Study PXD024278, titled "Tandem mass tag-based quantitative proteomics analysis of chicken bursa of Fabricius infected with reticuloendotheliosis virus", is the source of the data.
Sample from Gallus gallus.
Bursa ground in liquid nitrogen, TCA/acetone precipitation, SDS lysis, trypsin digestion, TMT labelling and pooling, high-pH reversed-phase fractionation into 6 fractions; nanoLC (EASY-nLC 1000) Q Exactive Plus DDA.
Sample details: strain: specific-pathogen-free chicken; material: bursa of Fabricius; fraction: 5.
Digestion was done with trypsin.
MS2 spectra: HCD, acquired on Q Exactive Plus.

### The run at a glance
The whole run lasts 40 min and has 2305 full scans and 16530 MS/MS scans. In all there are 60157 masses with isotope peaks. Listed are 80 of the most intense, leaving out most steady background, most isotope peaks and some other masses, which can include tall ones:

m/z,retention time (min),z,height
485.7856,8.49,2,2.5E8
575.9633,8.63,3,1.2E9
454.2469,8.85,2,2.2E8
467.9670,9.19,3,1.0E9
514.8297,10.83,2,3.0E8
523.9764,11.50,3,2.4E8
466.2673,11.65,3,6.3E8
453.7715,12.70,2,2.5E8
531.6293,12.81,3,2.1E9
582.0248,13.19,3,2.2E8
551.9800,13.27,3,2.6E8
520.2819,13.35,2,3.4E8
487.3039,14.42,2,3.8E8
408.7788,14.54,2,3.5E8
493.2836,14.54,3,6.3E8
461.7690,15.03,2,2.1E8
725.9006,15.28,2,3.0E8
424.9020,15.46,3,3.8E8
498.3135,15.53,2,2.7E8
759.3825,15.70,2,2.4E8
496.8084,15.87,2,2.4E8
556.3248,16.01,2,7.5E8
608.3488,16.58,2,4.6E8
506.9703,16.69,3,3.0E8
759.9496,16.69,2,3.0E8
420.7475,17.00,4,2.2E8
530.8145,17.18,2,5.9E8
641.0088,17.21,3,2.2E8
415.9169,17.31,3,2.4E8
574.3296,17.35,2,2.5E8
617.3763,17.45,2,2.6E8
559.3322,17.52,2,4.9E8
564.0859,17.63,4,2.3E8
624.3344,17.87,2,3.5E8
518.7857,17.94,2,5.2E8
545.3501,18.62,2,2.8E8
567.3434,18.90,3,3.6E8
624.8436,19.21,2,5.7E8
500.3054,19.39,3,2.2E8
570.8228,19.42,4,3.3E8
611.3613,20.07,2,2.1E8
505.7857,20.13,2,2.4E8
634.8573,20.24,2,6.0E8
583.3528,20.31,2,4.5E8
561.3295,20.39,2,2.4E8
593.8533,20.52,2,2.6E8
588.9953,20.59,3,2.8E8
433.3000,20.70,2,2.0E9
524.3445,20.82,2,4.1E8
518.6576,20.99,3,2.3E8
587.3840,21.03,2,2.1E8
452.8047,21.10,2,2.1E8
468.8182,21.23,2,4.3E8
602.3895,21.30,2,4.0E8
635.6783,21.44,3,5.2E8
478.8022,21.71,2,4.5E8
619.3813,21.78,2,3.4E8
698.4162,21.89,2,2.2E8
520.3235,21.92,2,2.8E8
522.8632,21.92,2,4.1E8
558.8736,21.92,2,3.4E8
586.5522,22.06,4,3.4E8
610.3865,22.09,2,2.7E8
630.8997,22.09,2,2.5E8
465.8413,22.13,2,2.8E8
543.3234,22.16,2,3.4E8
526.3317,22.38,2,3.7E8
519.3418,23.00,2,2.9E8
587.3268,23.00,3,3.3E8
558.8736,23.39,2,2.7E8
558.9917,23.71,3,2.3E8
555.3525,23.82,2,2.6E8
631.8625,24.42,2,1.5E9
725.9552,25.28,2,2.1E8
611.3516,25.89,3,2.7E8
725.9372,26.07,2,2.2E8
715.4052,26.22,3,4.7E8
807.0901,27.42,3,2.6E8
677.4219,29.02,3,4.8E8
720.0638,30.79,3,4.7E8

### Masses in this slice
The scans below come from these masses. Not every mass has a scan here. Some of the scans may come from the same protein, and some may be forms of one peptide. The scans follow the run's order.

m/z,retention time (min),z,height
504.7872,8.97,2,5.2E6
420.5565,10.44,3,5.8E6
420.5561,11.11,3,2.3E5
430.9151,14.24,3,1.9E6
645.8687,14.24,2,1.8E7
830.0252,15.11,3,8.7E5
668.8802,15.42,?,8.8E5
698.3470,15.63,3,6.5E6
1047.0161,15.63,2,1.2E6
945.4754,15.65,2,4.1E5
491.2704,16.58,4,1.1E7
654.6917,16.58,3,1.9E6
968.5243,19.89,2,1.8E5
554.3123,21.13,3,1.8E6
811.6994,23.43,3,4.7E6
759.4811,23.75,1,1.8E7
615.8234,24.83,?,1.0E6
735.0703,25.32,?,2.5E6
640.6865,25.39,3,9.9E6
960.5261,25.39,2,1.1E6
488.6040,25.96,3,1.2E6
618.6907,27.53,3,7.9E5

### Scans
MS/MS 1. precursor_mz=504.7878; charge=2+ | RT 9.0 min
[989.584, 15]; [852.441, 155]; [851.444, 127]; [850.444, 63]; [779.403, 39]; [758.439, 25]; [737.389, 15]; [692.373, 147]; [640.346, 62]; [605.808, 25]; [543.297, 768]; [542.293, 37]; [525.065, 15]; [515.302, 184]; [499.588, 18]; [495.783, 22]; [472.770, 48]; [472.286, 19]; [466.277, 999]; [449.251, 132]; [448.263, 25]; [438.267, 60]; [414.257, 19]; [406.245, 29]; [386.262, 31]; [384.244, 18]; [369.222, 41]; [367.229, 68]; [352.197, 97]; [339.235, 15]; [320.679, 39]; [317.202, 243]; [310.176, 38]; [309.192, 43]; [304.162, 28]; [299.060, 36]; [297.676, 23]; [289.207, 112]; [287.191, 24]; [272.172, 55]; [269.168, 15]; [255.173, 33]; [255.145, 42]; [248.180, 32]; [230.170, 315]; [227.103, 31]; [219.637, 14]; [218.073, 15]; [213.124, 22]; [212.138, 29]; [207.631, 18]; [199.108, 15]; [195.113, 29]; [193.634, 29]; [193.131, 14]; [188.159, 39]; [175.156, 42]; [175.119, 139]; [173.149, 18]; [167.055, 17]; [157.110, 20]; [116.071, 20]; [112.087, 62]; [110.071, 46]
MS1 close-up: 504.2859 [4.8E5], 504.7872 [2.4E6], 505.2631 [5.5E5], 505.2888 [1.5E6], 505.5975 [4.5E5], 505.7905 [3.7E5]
Peak identities: 112.09 = Imm-R-17 | 157.11 = y1-18 | 175.12 = y1 | 195.11 = internal-PP | 199.11 = internal-PE-28 | 227.10 = internal-PE | 230.17 = cleaved tag | 255.15 = y2-17 | 272.17 = y2 | 289.21 = a1 | 317.20 = b1 | 352.20 = y3-17 | 369.22 = y3 | 386.26 = a2 | 414.26 = b2 | 448.26 = y4-18 | 449.25 = y4-17 | 466.28 = y4 | 495.78 = p-18^2+ | 515.30 = a3 | 543.30 = b3 | 640.35 = b4 | 692.37 = y6
Candidate peptides:
#1 (tmt)-SPEPPPR (confidence 0.99)
Protein: Beta-1,4-galactosyltransferase (CKI, Q92074)

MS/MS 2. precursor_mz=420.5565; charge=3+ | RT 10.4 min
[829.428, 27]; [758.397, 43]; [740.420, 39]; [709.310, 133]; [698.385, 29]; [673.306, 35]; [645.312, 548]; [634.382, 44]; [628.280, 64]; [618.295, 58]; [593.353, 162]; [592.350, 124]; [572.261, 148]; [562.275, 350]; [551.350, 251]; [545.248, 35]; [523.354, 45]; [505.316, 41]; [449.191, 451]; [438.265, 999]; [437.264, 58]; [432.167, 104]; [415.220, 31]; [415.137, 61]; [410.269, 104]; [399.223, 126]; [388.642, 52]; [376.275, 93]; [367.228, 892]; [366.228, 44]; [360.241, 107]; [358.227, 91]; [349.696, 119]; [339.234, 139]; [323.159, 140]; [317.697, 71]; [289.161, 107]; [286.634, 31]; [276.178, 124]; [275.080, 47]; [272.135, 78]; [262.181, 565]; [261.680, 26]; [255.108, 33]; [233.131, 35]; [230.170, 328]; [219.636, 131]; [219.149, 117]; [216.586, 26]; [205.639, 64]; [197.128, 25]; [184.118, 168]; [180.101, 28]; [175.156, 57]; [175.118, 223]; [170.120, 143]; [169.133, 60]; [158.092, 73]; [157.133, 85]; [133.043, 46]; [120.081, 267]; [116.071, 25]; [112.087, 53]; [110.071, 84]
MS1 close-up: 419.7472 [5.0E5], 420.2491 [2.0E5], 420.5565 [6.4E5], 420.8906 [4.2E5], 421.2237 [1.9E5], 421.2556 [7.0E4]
Peak identities: 110.07 = Imm-H | 112.09 = Imm-R-17 | 133.04 = Imm-C(cam) | 158.09 = y1-17 | 175.12 = y1 | 184.12 = b1^2+ | 216.59 = y3-17^2+ | 219.64 = b2^2+ | 230.17 = cleaved tag | 272.14 = y2-17 | 275.08 = internal-C(cam)N | 276.18 = b3^2+ | 289.16 = y2 | 339.23 = a1 | 349.70 = b4^2+ | 367.23 = b1 | 399.22 = p-64^3+ | 410.27 = a2 | 432.17 = y3-17 | 438.27 = b2 | 449.19 = y3 | 523.35 = a3 | 545.25 = y4-17 | 551.35 = b3 | 562.28 = y4 | 634.38 = b4-64 | 645.31 = y5-64 | 698.39 = b4 | 709.31 = y5 | 758.40 = y6-64 | 829.43 = y7-64
Candidate peptides:
#1 (tmt)-HAIM(ox)IC(cam)NR (confidence 0.99)
Protein: Coatomer subunit alpha (COPA, H9L3L2)

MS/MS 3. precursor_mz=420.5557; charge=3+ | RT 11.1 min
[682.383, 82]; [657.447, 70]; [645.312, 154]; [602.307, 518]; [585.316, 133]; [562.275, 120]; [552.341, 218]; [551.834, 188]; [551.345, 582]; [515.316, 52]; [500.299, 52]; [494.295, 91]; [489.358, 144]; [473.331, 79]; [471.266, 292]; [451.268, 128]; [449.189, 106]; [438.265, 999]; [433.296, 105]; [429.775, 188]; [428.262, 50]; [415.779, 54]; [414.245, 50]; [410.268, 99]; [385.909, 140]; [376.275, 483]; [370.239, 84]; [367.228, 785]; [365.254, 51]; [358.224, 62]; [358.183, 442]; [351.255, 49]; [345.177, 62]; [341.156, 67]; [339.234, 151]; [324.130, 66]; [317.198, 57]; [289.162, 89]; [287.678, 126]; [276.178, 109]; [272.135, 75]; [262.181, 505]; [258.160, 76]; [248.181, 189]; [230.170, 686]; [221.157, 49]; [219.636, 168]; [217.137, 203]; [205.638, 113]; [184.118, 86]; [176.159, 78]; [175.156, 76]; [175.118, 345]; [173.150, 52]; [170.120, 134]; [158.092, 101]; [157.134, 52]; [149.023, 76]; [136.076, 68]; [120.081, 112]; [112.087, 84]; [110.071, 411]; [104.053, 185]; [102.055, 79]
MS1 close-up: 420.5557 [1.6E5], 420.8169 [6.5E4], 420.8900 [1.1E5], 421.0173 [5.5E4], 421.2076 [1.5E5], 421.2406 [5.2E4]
The same precursor as scan 2. The peaks in common include scan 2's b2, b2^2+, b3, b3^2+, y1, y2, y3 and y4.
Peak identities: 104.05 = Imm-M | 110.07 = Imm-H | 112.09 = Imm-R-17 | 158.09 = y1-17 | 175.12 = y1 | 184.12 = b1^2+ | 219.64 = b2^2+ | 230.17 = cleaved tag | 272.14 = y2-17 | 276.18 = b3^2+ | 289.16 = y2 | 339.23 = a1 | 367.23 = b1 | 410.27 = a2 | 438.27 = b2 | 449.19 = y3 | 551.35 = b3 | 562.28 = y4 | 645.31 = y5-64
Candidate peptides:
#1 (tmt)-HAIM(ox)IC(cam)NR (confidence 0.99)
Protein: Coatomer subunit alpha (COPA, H9L3L2)

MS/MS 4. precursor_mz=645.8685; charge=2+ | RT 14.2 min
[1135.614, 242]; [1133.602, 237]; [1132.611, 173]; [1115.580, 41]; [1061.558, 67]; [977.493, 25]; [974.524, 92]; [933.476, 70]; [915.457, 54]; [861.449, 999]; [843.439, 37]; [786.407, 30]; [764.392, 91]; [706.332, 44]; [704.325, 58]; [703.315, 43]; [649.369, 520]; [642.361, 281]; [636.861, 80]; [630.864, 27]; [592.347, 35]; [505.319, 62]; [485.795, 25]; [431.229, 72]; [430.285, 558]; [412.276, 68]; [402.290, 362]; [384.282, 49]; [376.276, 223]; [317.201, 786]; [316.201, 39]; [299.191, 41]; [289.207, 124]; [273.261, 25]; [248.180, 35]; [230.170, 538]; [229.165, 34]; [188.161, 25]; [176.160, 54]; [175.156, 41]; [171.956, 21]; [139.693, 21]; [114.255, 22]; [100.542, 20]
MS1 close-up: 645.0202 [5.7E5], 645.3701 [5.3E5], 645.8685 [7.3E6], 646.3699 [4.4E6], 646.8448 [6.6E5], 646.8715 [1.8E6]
Peak identities: 230.17 = cleaved tag | 289.21 = a1 | 317.20 = b1 | 376.28 = y1 | 402.29 = a2 | 412.28 = b2-18 | 430.29 = b2 | 431.23 = y6^2+ | 505.32 = y2 | 592.35 = y3 | 636.86 = p-18^2+ | 642.36 = b4 | 649.37 = y4 | 764.39 = y5 | 786.41 = b6 | 843.44 = y6-18 | 861.45 = y6 | 915.46 = b7 | 974.52 = y7
Candidate peptides:
#1 (tmt)-SIPDGSEK(tmt) (confidence 0.99)
Protein: hexokinase (HK1, A0A8V0ZU96)

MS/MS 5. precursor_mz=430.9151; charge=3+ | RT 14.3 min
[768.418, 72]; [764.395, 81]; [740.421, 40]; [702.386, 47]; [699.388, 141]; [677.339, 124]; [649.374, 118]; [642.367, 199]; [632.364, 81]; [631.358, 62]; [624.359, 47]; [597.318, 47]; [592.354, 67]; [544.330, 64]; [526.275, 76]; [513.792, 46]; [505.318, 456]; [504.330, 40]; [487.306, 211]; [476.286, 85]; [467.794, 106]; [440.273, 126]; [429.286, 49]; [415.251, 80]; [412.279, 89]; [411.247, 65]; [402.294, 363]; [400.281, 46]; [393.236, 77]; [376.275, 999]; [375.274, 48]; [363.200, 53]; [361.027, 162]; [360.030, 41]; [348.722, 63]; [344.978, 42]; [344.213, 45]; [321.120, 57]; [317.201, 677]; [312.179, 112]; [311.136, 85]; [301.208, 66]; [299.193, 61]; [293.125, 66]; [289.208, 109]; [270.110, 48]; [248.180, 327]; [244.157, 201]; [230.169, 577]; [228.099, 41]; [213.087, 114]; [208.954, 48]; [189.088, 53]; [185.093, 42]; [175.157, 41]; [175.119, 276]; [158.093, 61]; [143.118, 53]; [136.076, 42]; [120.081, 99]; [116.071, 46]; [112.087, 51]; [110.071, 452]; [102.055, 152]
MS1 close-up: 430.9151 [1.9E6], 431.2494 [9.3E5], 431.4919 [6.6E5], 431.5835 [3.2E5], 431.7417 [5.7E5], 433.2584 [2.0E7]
Same neutral mass as scan 4, in a different charge state and at about the same time. Recurring here: scan 4's b1, b4, y1, y2, y3, y4 and y5.
Peak identities: 102.06 = Imm-E | 185.09 = internal-PD-28 | 213.09 = internal-PD | 230.17 = cleaved tag | 244.16 = y2-18^2+ | 270.11 = internal-PDG | 289.21 = a1 | 317.20 = b1 | 376.28 = y1 | 402.29 = a2 | 412.28 = b2-18 | 487.31 = y2-18 | 505.32 = y2 | 592.35 = y3 | 624.36 = b4-18 | 631.36 = y4-18 | 642.37 = b4 | 649.37 = y4 | 699.39 = b5 | 764.40 = y5 | 768.42 = b6-18
Candidate peptides:
#1 (tmt)-SIPDGSEK(tmt) (confidence 0.99)
Protein: hexokinase (HK1, A0A8V0ZU96)

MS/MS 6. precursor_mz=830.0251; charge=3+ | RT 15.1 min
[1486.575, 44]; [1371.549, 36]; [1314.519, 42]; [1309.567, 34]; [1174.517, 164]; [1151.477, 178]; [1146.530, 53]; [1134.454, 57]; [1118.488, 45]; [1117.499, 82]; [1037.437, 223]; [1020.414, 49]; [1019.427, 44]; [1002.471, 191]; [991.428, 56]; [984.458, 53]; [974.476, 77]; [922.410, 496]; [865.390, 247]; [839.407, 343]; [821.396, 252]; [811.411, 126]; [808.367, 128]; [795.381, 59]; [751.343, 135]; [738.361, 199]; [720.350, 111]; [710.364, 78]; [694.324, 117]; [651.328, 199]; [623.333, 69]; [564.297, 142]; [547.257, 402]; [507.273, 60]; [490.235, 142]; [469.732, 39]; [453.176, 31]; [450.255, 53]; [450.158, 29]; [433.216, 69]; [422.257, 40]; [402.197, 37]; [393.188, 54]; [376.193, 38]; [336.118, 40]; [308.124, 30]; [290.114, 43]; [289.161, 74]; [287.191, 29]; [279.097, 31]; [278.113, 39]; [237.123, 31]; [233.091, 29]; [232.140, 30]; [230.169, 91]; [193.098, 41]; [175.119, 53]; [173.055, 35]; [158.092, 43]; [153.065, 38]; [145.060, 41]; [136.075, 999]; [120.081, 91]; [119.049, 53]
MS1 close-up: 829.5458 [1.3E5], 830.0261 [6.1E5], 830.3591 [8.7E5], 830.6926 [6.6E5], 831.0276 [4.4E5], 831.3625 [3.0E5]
Peak identities: 120.08 = Imm-F | 136.08 = Imm-Y | 145.06 = internal-GS | 158.09 = y1-17 | 173.06 = internal-DG | 175.12 = y1 | 230.17 = cleaved tag | 232.14 = y2 | 278.11 = internal-YN | 279.10 = internal-YD | 287.19 = b1 | 289.16 = y3 | 336.12 = internal-YDG | 376.19 = y4 | 422.26 = a2 | 433.22 = y5 | 450.16 = internal-DGYN | 450.26 = b2 | 490.24 = y6 | 507.27 = b3 | 547.26 = y7 | 564.30 = b4 | 623.33 = a5 | 651.33 = b5 | 694.32 = y8 | 710.36 = a6 | 720.35 = b6-18 | 738.36 = b6 | 751.34 = y9 | 808.37 = y10 | 811.41 = a7 | 821.40 = b7-18 | 839.41 = b7 | 865.39 = y11 | 922.41 = y12 | 974.48 = a8 | 984.46 = b8-18 | 1002.47 = b8 | 1019.43 = y13-18 | 1020.41 = y13-17 | 1037.44 = y13 | 1117.50 = b9 | 1134.45 = y14-17 | 1146.53 = a10 | 1151.48 = y14 | 1174.52 = b10
Candidate peptides:
#1 (tmt)-GYGGSSTYDGYNN(deam)GGGGFGGGSGGR (confidence 0.90)
Protein: Heterogeneous nuclear ribonucleoprotein A1 (HNRNPA1, A0A8V0ZRC6)

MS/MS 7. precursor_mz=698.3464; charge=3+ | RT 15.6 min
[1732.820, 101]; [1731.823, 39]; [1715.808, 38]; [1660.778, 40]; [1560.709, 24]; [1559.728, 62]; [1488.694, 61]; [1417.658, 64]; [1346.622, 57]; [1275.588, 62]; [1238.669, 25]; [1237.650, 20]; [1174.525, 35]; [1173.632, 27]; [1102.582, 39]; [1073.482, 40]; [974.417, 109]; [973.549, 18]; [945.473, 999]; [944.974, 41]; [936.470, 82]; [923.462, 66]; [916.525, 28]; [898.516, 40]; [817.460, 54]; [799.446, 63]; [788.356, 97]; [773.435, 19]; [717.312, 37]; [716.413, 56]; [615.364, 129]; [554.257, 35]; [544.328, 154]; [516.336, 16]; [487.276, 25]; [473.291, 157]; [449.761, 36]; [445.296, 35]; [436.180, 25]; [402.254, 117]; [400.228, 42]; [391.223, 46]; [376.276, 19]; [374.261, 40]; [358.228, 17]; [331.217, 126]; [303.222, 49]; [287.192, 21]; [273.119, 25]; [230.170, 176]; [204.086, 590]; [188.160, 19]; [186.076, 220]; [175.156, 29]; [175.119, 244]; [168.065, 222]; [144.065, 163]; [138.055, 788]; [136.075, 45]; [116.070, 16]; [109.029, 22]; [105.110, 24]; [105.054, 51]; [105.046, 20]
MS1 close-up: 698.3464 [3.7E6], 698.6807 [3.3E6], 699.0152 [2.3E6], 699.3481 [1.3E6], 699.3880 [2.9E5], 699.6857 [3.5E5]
Peak identities: 136.08 = Imm-Y | 138.06 = HexNAc fragment | 144.07 = HexNAc fragment | 168.07 = HexNAc-2H2O | 175.12 = y1 | 186.08 = HexNAc-H2O | 204.09 = HexNAc | 230.17 = cleaved tag | 273.12 = y2-17 | 303.22 = a1 | 331.22 = b1 | 374.26 = a2 | 402.25 = b2 | 436.18 = y3-17 | 445.30 = a3 | 473.29 = b3 | 516.34 = a4 | 544.33 = b4 | 554.26 = y4 | 615.36 = b5 | 716.41 = b6 | 717.31 = y5 | 788.36 = y6 | 799.45 = b7-18 | 817.46 = b7 | 898.52 = b8-18 | 916.53 = b8 | 945.47 = Y0^2+ | 973.55 = b9 | 974.42 = y8 | 1073.48 = y9 | 1102.58 = b10 | 1173.63 = b11 | 1174.53 = y10 | 1275.59 = y11 | 1346.62 = y12 | 1417.66 = y13 | 1488.69 = y14 | 1559.73 = y15
Candidate peptides:
#1 (tmt)-TAAAATTVGEAYTYDR + O-linked sugar of composition HexNAc1 (+203.079 Da) (site open) (confidence 0.90)
Protein: RNA binding motif protein 4B (LOC100859276, A0A8V0X364)

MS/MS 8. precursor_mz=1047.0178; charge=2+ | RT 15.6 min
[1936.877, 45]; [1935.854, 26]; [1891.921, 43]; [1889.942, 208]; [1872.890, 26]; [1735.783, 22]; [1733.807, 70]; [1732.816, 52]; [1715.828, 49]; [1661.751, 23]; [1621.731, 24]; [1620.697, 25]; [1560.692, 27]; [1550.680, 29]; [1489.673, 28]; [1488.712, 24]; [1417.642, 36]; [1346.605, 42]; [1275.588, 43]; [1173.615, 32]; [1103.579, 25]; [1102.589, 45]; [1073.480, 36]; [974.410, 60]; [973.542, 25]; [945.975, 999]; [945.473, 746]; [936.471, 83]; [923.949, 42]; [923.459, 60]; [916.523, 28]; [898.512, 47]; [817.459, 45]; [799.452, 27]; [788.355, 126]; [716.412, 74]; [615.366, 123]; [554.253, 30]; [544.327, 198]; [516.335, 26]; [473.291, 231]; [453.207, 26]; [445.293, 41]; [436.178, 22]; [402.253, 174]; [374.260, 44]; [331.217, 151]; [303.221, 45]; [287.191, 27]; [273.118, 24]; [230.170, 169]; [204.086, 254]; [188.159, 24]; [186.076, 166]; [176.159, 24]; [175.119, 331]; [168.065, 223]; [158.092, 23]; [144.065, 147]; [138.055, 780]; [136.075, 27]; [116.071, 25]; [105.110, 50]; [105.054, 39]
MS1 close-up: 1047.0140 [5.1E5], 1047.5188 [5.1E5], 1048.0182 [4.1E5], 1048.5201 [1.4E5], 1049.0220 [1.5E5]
Peak identities: 136.08 = Imm-Y | 138.06 = HexNAc fragment | 144.07 = HexNAc fragment | 158.09 = y1-17 | 168.07 = HexNAc-2H2O | 175.12 = y1 | 186.08 = HexNAc-H2O | 204.09 = HexNAc | 230.17 = cleaved tag | 273.12 = y2-17 | 303.22 = a1 | 331.22 = b1 | 374.26 = a2 | 402.25 = b2 | 436.18 = y3-17 | 445.29 = a3 | 453.21 = y3 | 473.29 = b3 | 516.34 = a4 | 544.33 = b4 | 554.25 = y4 | 615.37 = b5 | 716.41 = b6 | 788.36 = y6 | 799.45 = b7-18 | 817.46 = b7 | 898.51 = b8-18 | 916.52 = b8 | 945.47 = Y0^2+ | 945.98 = Y0^2+ M+1 | 973.54 = b9 | 974.41 = y8 | 1073.48 = y9 | 1102.59 = b10 | 1173.62 = b11 | 1275.59 = y11 | 1346.61 = y12 | 1417.64 = y13 | 1488.71 = y14 | 1715.83 = b15 | 1889.94 = Y0
Candidate peptides:
#1 (tmt)-TAAAATTVGEAYTYDR + O-linked sugar of composition HexNAc1 (+203.079 Da) (site open) (confidence 0.90)
Protein: RNA binding motif protein 4B (LOC100859276, A0A8V0X364)

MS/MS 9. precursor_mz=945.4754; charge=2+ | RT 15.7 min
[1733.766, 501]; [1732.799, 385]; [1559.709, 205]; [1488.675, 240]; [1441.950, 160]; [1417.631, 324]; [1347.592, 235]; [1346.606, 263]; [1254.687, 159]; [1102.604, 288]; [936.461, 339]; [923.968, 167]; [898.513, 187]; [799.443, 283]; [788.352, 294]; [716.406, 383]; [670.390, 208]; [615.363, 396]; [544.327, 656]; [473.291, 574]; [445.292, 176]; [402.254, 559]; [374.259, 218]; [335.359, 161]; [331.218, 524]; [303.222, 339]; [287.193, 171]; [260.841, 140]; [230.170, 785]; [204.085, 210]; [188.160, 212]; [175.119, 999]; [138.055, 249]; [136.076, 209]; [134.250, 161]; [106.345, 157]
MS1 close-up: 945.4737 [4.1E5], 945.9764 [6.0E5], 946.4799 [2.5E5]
Peak identities: 136.08 = Imm-Y | 175.12 = y1 | 230.17 = cleaved tag | 303.22 = a1 | 331.22 = b1 | 374.26 = a2 | 402.25 = b2 | 445.29 = a3 | 473.29 = b3 | 544.33 = b4 | 615.36 = b5 | 716.41 = b6 | 788.35 = y6 | 799.44 = b7-18 | 898.51 = b8-18 | 936.46 = p-18^2+ | 1102.60 = b10 | 1346.61 = y12 | 1417.63 = y13 | 1488.68 = y14 | 1559.71 = y15
Candidate peptides:
#1 (tmt)-TAAAATTVGEAYTYDR (confidence 0.99)
Protein: RNA binding motif protein 4B (LOC100859276, A0A8V0X364)

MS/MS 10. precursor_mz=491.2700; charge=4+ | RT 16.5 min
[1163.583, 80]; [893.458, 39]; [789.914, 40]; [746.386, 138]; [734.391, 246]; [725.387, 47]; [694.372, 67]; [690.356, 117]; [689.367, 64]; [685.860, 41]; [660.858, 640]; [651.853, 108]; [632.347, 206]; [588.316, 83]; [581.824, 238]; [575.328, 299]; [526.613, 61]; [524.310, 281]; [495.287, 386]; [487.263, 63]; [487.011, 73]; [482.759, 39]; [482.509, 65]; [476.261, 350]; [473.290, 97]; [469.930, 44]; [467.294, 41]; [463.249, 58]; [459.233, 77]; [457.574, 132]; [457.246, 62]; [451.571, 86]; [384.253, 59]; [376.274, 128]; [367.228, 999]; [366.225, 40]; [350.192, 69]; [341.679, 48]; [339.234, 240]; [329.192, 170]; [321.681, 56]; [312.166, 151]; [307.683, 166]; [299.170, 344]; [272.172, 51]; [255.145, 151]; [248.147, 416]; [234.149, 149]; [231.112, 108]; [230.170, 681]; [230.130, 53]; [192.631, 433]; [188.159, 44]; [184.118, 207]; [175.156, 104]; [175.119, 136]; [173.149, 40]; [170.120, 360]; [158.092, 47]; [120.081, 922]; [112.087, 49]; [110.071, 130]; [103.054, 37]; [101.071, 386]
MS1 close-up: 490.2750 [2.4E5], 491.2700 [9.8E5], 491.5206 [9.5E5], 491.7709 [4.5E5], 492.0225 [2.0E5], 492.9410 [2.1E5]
Peak identities: 101.07 = Imm-Q | 110.07 = Imm-H | 112.09 = Imm-R-17 | 120.08 = Imm-F | 158.09 = y1-17 | 175.12 = y1 | 184.12 = b1^2+ | 230.17 = cleaved tag | 248.15 = b2^2+ | 255.15 = y2-17 | 272.17 = y2 | 312.17 = y3-17 | 321.68 = b3^2+ | 329.19 = y3 | 339.23 = a1 | 341.68 = b4-17^2+ | 350.19 = b4^2+ | 367.23 = b1 | 459.23 = y4-17 | 463.25 = b8^3+ | 467.29 = a2 | 473.29 = internal-DK(tmt) | 476.26 = y4 | 487.01 = p-17^4+ | 487.26 = p-17^4+ M+1 | 495.29 = b2 | 524.31 = y7^2+ | 575.33 = y5 | 581.82 = y8^2+ | 588.32 = internal-DK(tmt)D | 632.35 = y9^2+ | 651.85 = y10-18^2+ | 660.86 = y10^2+ | 685.86 = b8-17^2+ | 689.37 = internal-TDK(tmt)D | 690.36 = y6 | 694.37 = b8^2+ | 725.39 = y11-18^2+ | 734.39 = y11^2+ | 789.91 = y12-17^2+
Candidate peptides:
#1 (tmt)-HQFGTDK(tmt)DVFGPR (confidence 0.99)
Protein: SR-related CTD associated factor 4 (SCAF4, A0A8V0YB20)

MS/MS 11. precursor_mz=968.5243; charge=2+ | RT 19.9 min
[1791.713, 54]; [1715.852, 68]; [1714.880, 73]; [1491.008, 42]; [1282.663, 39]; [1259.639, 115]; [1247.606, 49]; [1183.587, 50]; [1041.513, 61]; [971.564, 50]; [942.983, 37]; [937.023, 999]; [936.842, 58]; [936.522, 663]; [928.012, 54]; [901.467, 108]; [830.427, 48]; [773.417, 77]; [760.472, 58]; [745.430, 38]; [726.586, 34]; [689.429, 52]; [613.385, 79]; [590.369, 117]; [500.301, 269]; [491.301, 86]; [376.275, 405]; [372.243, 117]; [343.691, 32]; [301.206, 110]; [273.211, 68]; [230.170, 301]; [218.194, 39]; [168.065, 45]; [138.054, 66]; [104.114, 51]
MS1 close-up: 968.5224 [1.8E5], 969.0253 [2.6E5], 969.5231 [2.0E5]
Peak identities: 230.17 = cleaved tag | 273.21 = a1 | 301.21 = b1 | 372.24 = b2 | 376.28 = y1 | 491.30 = y2 | 500.30 = b3 | 590.37 = y3 | 613.39 = b4 | 689.43 = y4 | 760.47 = y5 | 773.42 = b5 | 830.43 = b6 | 901.47 = b7 | 936.52 = p-64^2+ | 937.02 = p-64^2+ M+1 | 971.56 = y8-64 | 1247.61 = b11
Candidate peptides:
#1 (tmt)-AAQLC(cam)GAGM(ox)AAVVDK(tmt) (confidence 0.99)
Protein: hexokinase (HK1, A0A8V0ZU96)

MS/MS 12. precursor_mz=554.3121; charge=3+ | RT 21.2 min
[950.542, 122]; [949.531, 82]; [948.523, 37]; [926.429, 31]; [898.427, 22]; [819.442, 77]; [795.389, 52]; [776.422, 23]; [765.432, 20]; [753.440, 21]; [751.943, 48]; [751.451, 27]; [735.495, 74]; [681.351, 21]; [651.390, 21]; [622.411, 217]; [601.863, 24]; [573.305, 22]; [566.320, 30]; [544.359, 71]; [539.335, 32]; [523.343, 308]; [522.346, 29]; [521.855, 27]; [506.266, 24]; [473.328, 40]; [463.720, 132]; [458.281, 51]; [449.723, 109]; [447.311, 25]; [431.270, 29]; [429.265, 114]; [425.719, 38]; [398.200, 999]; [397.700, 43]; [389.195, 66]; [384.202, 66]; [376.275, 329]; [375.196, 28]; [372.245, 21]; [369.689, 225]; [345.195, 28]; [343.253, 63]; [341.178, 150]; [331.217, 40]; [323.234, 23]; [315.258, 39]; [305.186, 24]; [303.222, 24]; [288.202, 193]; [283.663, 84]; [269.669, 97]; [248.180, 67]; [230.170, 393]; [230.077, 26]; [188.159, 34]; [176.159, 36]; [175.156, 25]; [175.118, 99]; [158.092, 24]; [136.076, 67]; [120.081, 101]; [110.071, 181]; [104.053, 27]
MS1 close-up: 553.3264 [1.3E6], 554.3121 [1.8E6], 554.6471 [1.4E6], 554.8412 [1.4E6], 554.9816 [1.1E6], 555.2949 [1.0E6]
Peak identities: 104.05 = Imm-M | 110.07 = Imm-H | 120.08 = Imm-F | 230.08 = internal-DGG | 230.17 = cleaved tag | 283.66 = b4^2+ | 341.18 = b5^2+ | 369.69 = b6^2+ | 372.25 = b2 | 376.28 = y1 | 389.20 = b7-18^2+ | 398.20 = b7^2+ | 429.27 = b3 | 463.72 = b8^2+ | 523.34 = y2 | 566.32 = b4 | 622.41 = y3 | 681.35 = b5 | 735.50 = y4 | 795.39 = b7 | 926.43 = b8
Candidate peptides:
#1 (tmt)-AAGHDGGMIVFK(tmt) (confidence 0.99)
Protein: Coatomer subunit alpha (COPA, H9L3L2)

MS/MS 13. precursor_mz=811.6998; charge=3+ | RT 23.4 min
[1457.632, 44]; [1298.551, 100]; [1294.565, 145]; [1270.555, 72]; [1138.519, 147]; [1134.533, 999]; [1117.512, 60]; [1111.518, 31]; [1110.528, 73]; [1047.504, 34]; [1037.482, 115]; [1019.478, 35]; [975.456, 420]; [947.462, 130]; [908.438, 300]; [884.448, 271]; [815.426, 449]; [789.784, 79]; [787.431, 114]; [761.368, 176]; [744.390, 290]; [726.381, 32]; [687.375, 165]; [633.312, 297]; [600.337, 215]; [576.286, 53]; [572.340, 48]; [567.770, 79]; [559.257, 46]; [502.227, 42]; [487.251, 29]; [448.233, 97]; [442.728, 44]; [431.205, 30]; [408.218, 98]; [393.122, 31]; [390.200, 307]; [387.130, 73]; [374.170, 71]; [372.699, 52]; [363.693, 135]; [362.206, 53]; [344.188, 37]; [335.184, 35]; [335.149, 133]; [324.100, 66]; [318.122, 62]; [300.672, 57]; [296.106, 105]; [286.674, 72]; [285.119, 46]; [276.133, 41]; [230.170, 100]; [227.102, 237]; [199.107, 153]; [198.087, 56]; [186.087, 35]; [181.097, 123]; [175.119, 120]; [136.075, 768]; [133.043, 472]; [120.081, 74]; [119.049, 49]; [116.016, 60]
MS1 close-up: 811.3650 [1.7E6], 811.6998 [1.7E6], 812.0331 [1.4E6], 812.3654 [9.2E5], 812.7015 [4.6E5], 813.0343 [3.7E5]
Peak identities: 120.08 = Imm-F | 133.04 = Imm-C(cam) | 136.08 = Imm-Y | 175.12 = y1 | 186.09 = internal-QG | 199.11 = internal-PE-28 | 227.10 = internal-PE | 230.17 = cleaved tag | 276.13 = internal-FQ | 296.11 = internal-C(cam)Y-28 | 318.12 = y2-17 | 324.10 = internal-C(cam)Y | 335.15 = y2 | 362.21 = a1 | 374.17 = internal-PEF | 387.13 = internal-C(cam)PE | 390.20 = b1 | 431.21 = y3-17 | 448.23 = y3 | 487.25 = b2 | 502.23 = internal-PEFQ | 567.77 = y9^2+ | 572.34 = a3 | 576.29 = y4 | 600.34 = b3 | 633.31 = y5 | 687.38 = b4 | 726.38 = b5-18 | 744.39 = b5 | 761.37 = y6 | 787.43 = a6 | 815.43 = b6 | 908.44 = y7 | 947.46 = a7 | 975.46 = b7 | 1019.48 = y8-18 | 1037.48 = y8 | 1110.53 = a8 | 1117.51 = y9-17 | 1134.53 = y9 | 1138.52 = b8 | 1270.56 = a9 | 1294.57 = y10 | 1298.55 = b9 | 1457.63 = y11
Candidate peptides:
#1 (tmt)-C(cam)PLSGAC(cam)YC(cam)PEFQGQIC(cam)R as its M+1 isotope (confidence 0.99)
Protein: Coatomer subunit alpha (COPA, H9L3L2)

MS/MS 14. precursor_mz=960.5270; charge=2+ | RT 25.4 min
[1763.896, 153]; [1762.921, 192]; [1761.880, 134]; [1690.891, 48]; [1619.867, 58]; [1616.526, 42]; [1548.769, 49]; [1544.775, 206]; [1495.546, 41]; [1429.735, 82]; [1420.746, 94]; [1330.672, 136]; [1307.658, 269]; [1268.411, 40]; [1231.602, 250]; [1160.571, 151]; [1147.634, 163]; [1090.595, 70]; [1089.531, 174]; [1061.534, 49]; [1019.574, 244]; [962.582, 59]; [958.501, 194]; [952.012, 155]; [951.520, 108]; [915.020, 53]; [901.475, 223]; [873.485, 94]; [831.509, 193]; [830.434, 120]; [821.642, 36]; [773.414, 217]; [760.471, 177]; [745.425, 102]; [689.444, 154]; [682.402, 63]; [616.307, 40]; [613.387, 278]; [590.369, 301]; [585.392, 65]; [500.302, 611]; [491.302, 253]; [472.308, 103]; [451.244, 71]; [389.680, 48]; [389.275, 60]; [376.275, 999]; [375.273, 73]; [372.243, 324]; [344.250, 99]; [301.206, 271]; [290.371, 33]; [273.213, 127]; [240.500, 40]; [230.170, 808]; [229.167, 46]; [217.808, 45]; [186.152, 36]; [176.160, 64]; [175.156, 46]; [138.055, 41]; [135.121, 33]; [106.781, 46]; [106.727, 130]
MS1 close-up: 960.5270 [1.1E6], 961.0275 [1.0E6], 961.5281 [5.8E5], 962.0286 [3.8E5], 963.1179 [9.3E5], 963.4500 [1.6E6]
Relative to scan 11, this peptide measures about 15.99 Da lighter. Recurring here: scan 11's b5, b6, b7, y1, y2, y3, y4 and y5. Shifted by that mass: scan 11's b11 to 1231.60.
Peak identities: 230.17 = cleaved tag | 273.21 = a1 | 301.21 = b1 | 344.25 = a2 | 372.24 = b2 | 376.28 = y1 | 472.31 = a3 | 491.30 = y2 | 500.30 = b3 | 585.39 = a4 | 590.37 = y3 | 613.39 = b4 | 689.44 = y4 | 745.43 = a5 | 760.47 = y5 | 773.41 = b5 | 830.43 = b6 | 831.51 = y6 | 901.48 = b7 | 951.52 = p-18^2+ | 952.01 = p-17^2+ | 958.50 = b8 | 1019.57 = y8 | 1061.53 = a9 | 1089.53 = b9 | 1090.60 = y9 | 1147.63 = y10 | 1160.57 = b10 | 1231.60 = b11 | 1307.66 = y11 | 1330.67 = b12 | 1420.75 = y12 | 1429.74 = b13 | 1544.78 = b14
Candidate peptides:
#1 (tmt)-AAQLC(cam)GAGMAAVVDK(tmt) (confidence 0.99)
Protein: hexokinase (HK1, A0A8V0ZU96)

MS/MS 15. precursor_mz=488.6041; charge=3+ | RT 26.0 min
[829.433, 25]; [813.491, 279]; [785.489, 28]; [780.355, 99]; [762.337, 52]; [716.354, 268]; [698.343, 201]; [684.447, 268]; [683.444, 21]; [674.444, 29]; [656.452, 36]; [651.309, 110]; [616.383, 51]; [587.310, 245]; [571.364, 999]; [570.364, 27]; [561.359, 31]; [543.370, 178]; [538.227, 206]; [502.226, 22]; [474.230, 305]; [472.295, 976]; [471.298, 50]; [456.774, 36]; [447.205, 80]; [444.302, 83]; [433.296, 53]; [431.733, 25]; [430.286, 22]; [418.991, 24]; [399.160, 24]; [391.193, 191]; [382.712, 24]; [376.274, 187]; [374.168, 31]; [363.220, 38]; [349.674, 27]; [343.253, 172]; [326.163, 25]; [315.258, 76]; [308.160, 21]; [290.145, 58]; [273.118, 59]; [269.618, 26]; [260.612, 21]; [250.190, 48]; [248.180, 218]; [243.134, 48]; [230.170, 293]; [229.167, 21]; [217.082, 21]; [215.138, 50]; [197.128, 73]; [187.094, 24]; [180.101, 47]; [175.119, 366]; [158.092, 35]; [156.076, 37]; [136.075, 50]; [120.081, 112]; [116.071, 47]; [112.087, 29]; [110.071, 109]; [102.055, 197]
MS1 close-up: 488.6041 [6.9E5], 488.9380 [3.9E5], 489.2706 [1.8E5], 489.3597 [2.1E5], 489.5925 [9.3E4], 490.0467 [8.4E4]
Peak identities: 102.06 = Imm-E | 112.09 = Imm-R-17 | 158.09 = y1-17 | 175.12 = y1 | 187.09 = y3-18^2+ | 215.14 = internal-IE-28 | 217.08 = internal-TD | 230.17 = cleaved tag | 243.13 = internal-IE | 260.61 = y4-18^2+ | 269.62 = y4^2+ | 273.12 = y2-17 | 290.15 = y2 | 315.26 = a1 | 326.16 = y5^2+ | 343.25 = b1 | 374.17 = y3-17 | 391.19 = y3 | 444.30 = a2 | 472.30 = b2 | 474.23 = y4-64 | 538.23 = y4 | 543.37 = a3 | 571.36 = b3 | 587.31 = y5-64 | 651.31 = y5 | 656.45 = a4 | 684.45 = b4 | 716.35 = y6-64 | 762.34 = y6-18 | 780.36 = y6 | 813.49 = b5
Candidate peptides:
#1 (tmt)-IEVIEIM(ox)TDR (confidence 0.99)
Protein: Heterogeneous nuclear ribonucleoprotein A1 (HNRNPA1, A0A8V0ZRC6)

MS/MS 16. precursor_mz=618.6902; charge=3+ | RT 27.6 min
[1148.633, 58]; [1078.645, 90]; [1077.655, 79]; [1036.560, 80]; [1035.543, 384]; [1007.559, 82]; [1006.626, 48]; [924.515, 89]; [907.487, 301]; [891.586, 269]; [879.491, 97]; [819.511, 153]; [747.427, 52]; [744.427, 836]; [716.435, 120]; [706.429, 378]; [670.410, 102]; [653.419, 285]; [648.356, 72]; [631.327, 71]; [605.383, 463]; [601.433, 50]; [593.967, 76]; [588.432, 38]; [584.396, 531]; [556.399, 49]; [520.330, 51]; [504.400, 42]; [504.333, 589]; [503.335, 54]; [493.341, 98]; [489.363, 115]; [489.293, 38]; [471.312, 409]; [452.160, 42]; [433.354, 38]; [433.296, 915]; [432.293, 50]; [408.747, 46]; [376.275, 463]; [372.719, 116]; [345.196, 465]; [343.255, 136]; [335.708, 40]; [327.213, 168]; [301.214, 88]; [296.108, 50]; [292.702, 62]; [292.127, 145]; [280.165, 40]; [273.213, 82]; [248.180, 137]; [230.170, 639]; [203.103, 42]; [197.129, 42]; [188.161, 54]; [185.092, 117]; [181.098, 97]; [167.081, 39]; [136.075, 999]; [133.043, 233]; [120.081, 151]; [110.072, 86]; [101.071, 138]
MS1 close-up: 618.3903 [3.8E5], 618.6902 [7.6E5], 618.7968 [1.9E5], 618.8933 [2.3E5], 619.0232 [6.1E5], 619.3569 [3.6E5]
Peak identities: 101.07 = Imm-Q | 133.04 = Imm-C(cam) | 136.08 = Imm-Y | 185.09 = internal-TT-18 | 203.10 = internal-TT | 230.17 = cleaved tag | 292.13 = internal-YQ | 343.26 = b1 | 376.28 = y1 | 433.30 = y2 | 452.16 = internal-C(cam)YQ | 471.31 = b2 | 504.33 = y3 | 556.40 = a3 | 584.40 = b3 | 605.38 = y4 | 706.43 = y5 | 716.44 = a4 | 744.43 = b4 | 819.51 = y6 | 879.49 = a5 | 907.49 = b5 | 1007.56 = a6 | 1035.54 = b6 | 1148.63 = b7
Candidate peptides:
#1 (tmt)-LQLC(cam)YQLTTAGK(tmt) (confidence 0.99)
Protein: Coatomer subunit alpha (COPA, H9L3L2)

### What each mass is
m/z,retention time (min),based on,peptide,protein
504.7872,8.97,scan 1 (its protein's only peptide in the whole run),(tmt)-SPEPPPR,CKI (rests on one peptide)
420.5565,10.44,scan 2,(tmt)-HAIM(ox)IC(cam)NR,COPA
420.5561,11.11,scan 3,(tmt)-HAIM(ox)IC(cam)NR,COPA
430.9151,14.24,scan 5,(tmt)-SIPDGSEK(tmt),HK1
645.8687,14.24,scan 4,(tmt)-SIPDGSEK(tmt),HK1
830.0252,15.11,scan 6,(tmt)-GYGGSSTYDGYNN(deam)GGGGFGGGSGGR,HNRNPA1
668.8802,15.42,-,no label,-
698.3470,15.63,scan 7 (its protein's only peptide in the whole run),"(tmt)-TAAAATTVGEAYTYDR and O-linked sugar of composition HexNAc1 (+203.079 Da), position not fixed by the fragments",RNA binding motif protein 4B (A0A8V0X364) (rests on one peptide)
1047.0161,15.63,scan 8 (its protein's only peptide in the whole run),(tmt)-TAAAATTVGEAYTYDR with O-linked sugar of composition HexNAc1 (+203.079 Da) (unlocalised),RNA binding motif protein 4B (A0A8V0X364) (rests on one peptide)
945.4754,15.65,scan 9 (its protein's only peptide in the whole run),(tmt)-TAAAATTVGEAYTYDR,RNA binding motif protein 4B (A0A8V0X364) (rests on one peptide)
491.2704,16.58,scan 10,(tmt)-HQFGTDK(tmt)DVFGPR,SCAF4
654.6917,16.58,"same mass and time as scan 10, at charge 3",(tmt)-HQFGTDK(tmt)DVFGPR,SCAF4
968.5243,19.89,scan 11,(tmt)-AAQLC(cam)GAGM(ox)AAVVDK(tmt),HK1
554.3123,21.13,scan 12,(tmt)-AAGHDGGMIVFK(tmt),COPA
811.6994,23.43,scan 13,(tmt)-C(cam)PLSGAC(cam)YC(cam)PEFQGQIC(cam)R as its M+1 isotope,COPA
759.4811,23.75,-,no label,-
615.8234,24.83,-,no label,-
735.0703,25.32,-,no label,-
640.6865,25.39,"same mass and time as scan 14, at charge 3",(tmt)-AAQLC(cam)GAGMAAVVDK(tmt),HK1
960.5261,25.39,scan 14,(tmt)-AAQLC(cam)GAGMAAVVDK(tmt),HK1
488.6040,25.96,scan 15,(tmt)-IEVIEIM(ox)TDR,HNRNPA1
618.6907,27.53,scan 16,(tmt)-LQLC(cam)YQLTTAGK(tmt),COPA

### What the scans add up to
- Scans 2, 3, 12, 13 and 16: 4 peptides of Coatomer subunit alpha (COPA, H9L3L2). These scans cover residues 307-318, 509-516, 1010-1021 and 1185-1202 of its 1224 residues.
- Scans 4, 5, 11 and 14: 2 peptides of hexokinase (HK1, A0A8V0ZU96). These scans cover residues 79-86 and 839-853 of its 926 residues.
- Scans 6 and 15: 2 peptides of Heterogeneous nuclear ribonucleoprotein A1 (HNRNPA1, A0A8V0ZRC6). These scans cover residues 131-140 and 264-288 of its 403 residues.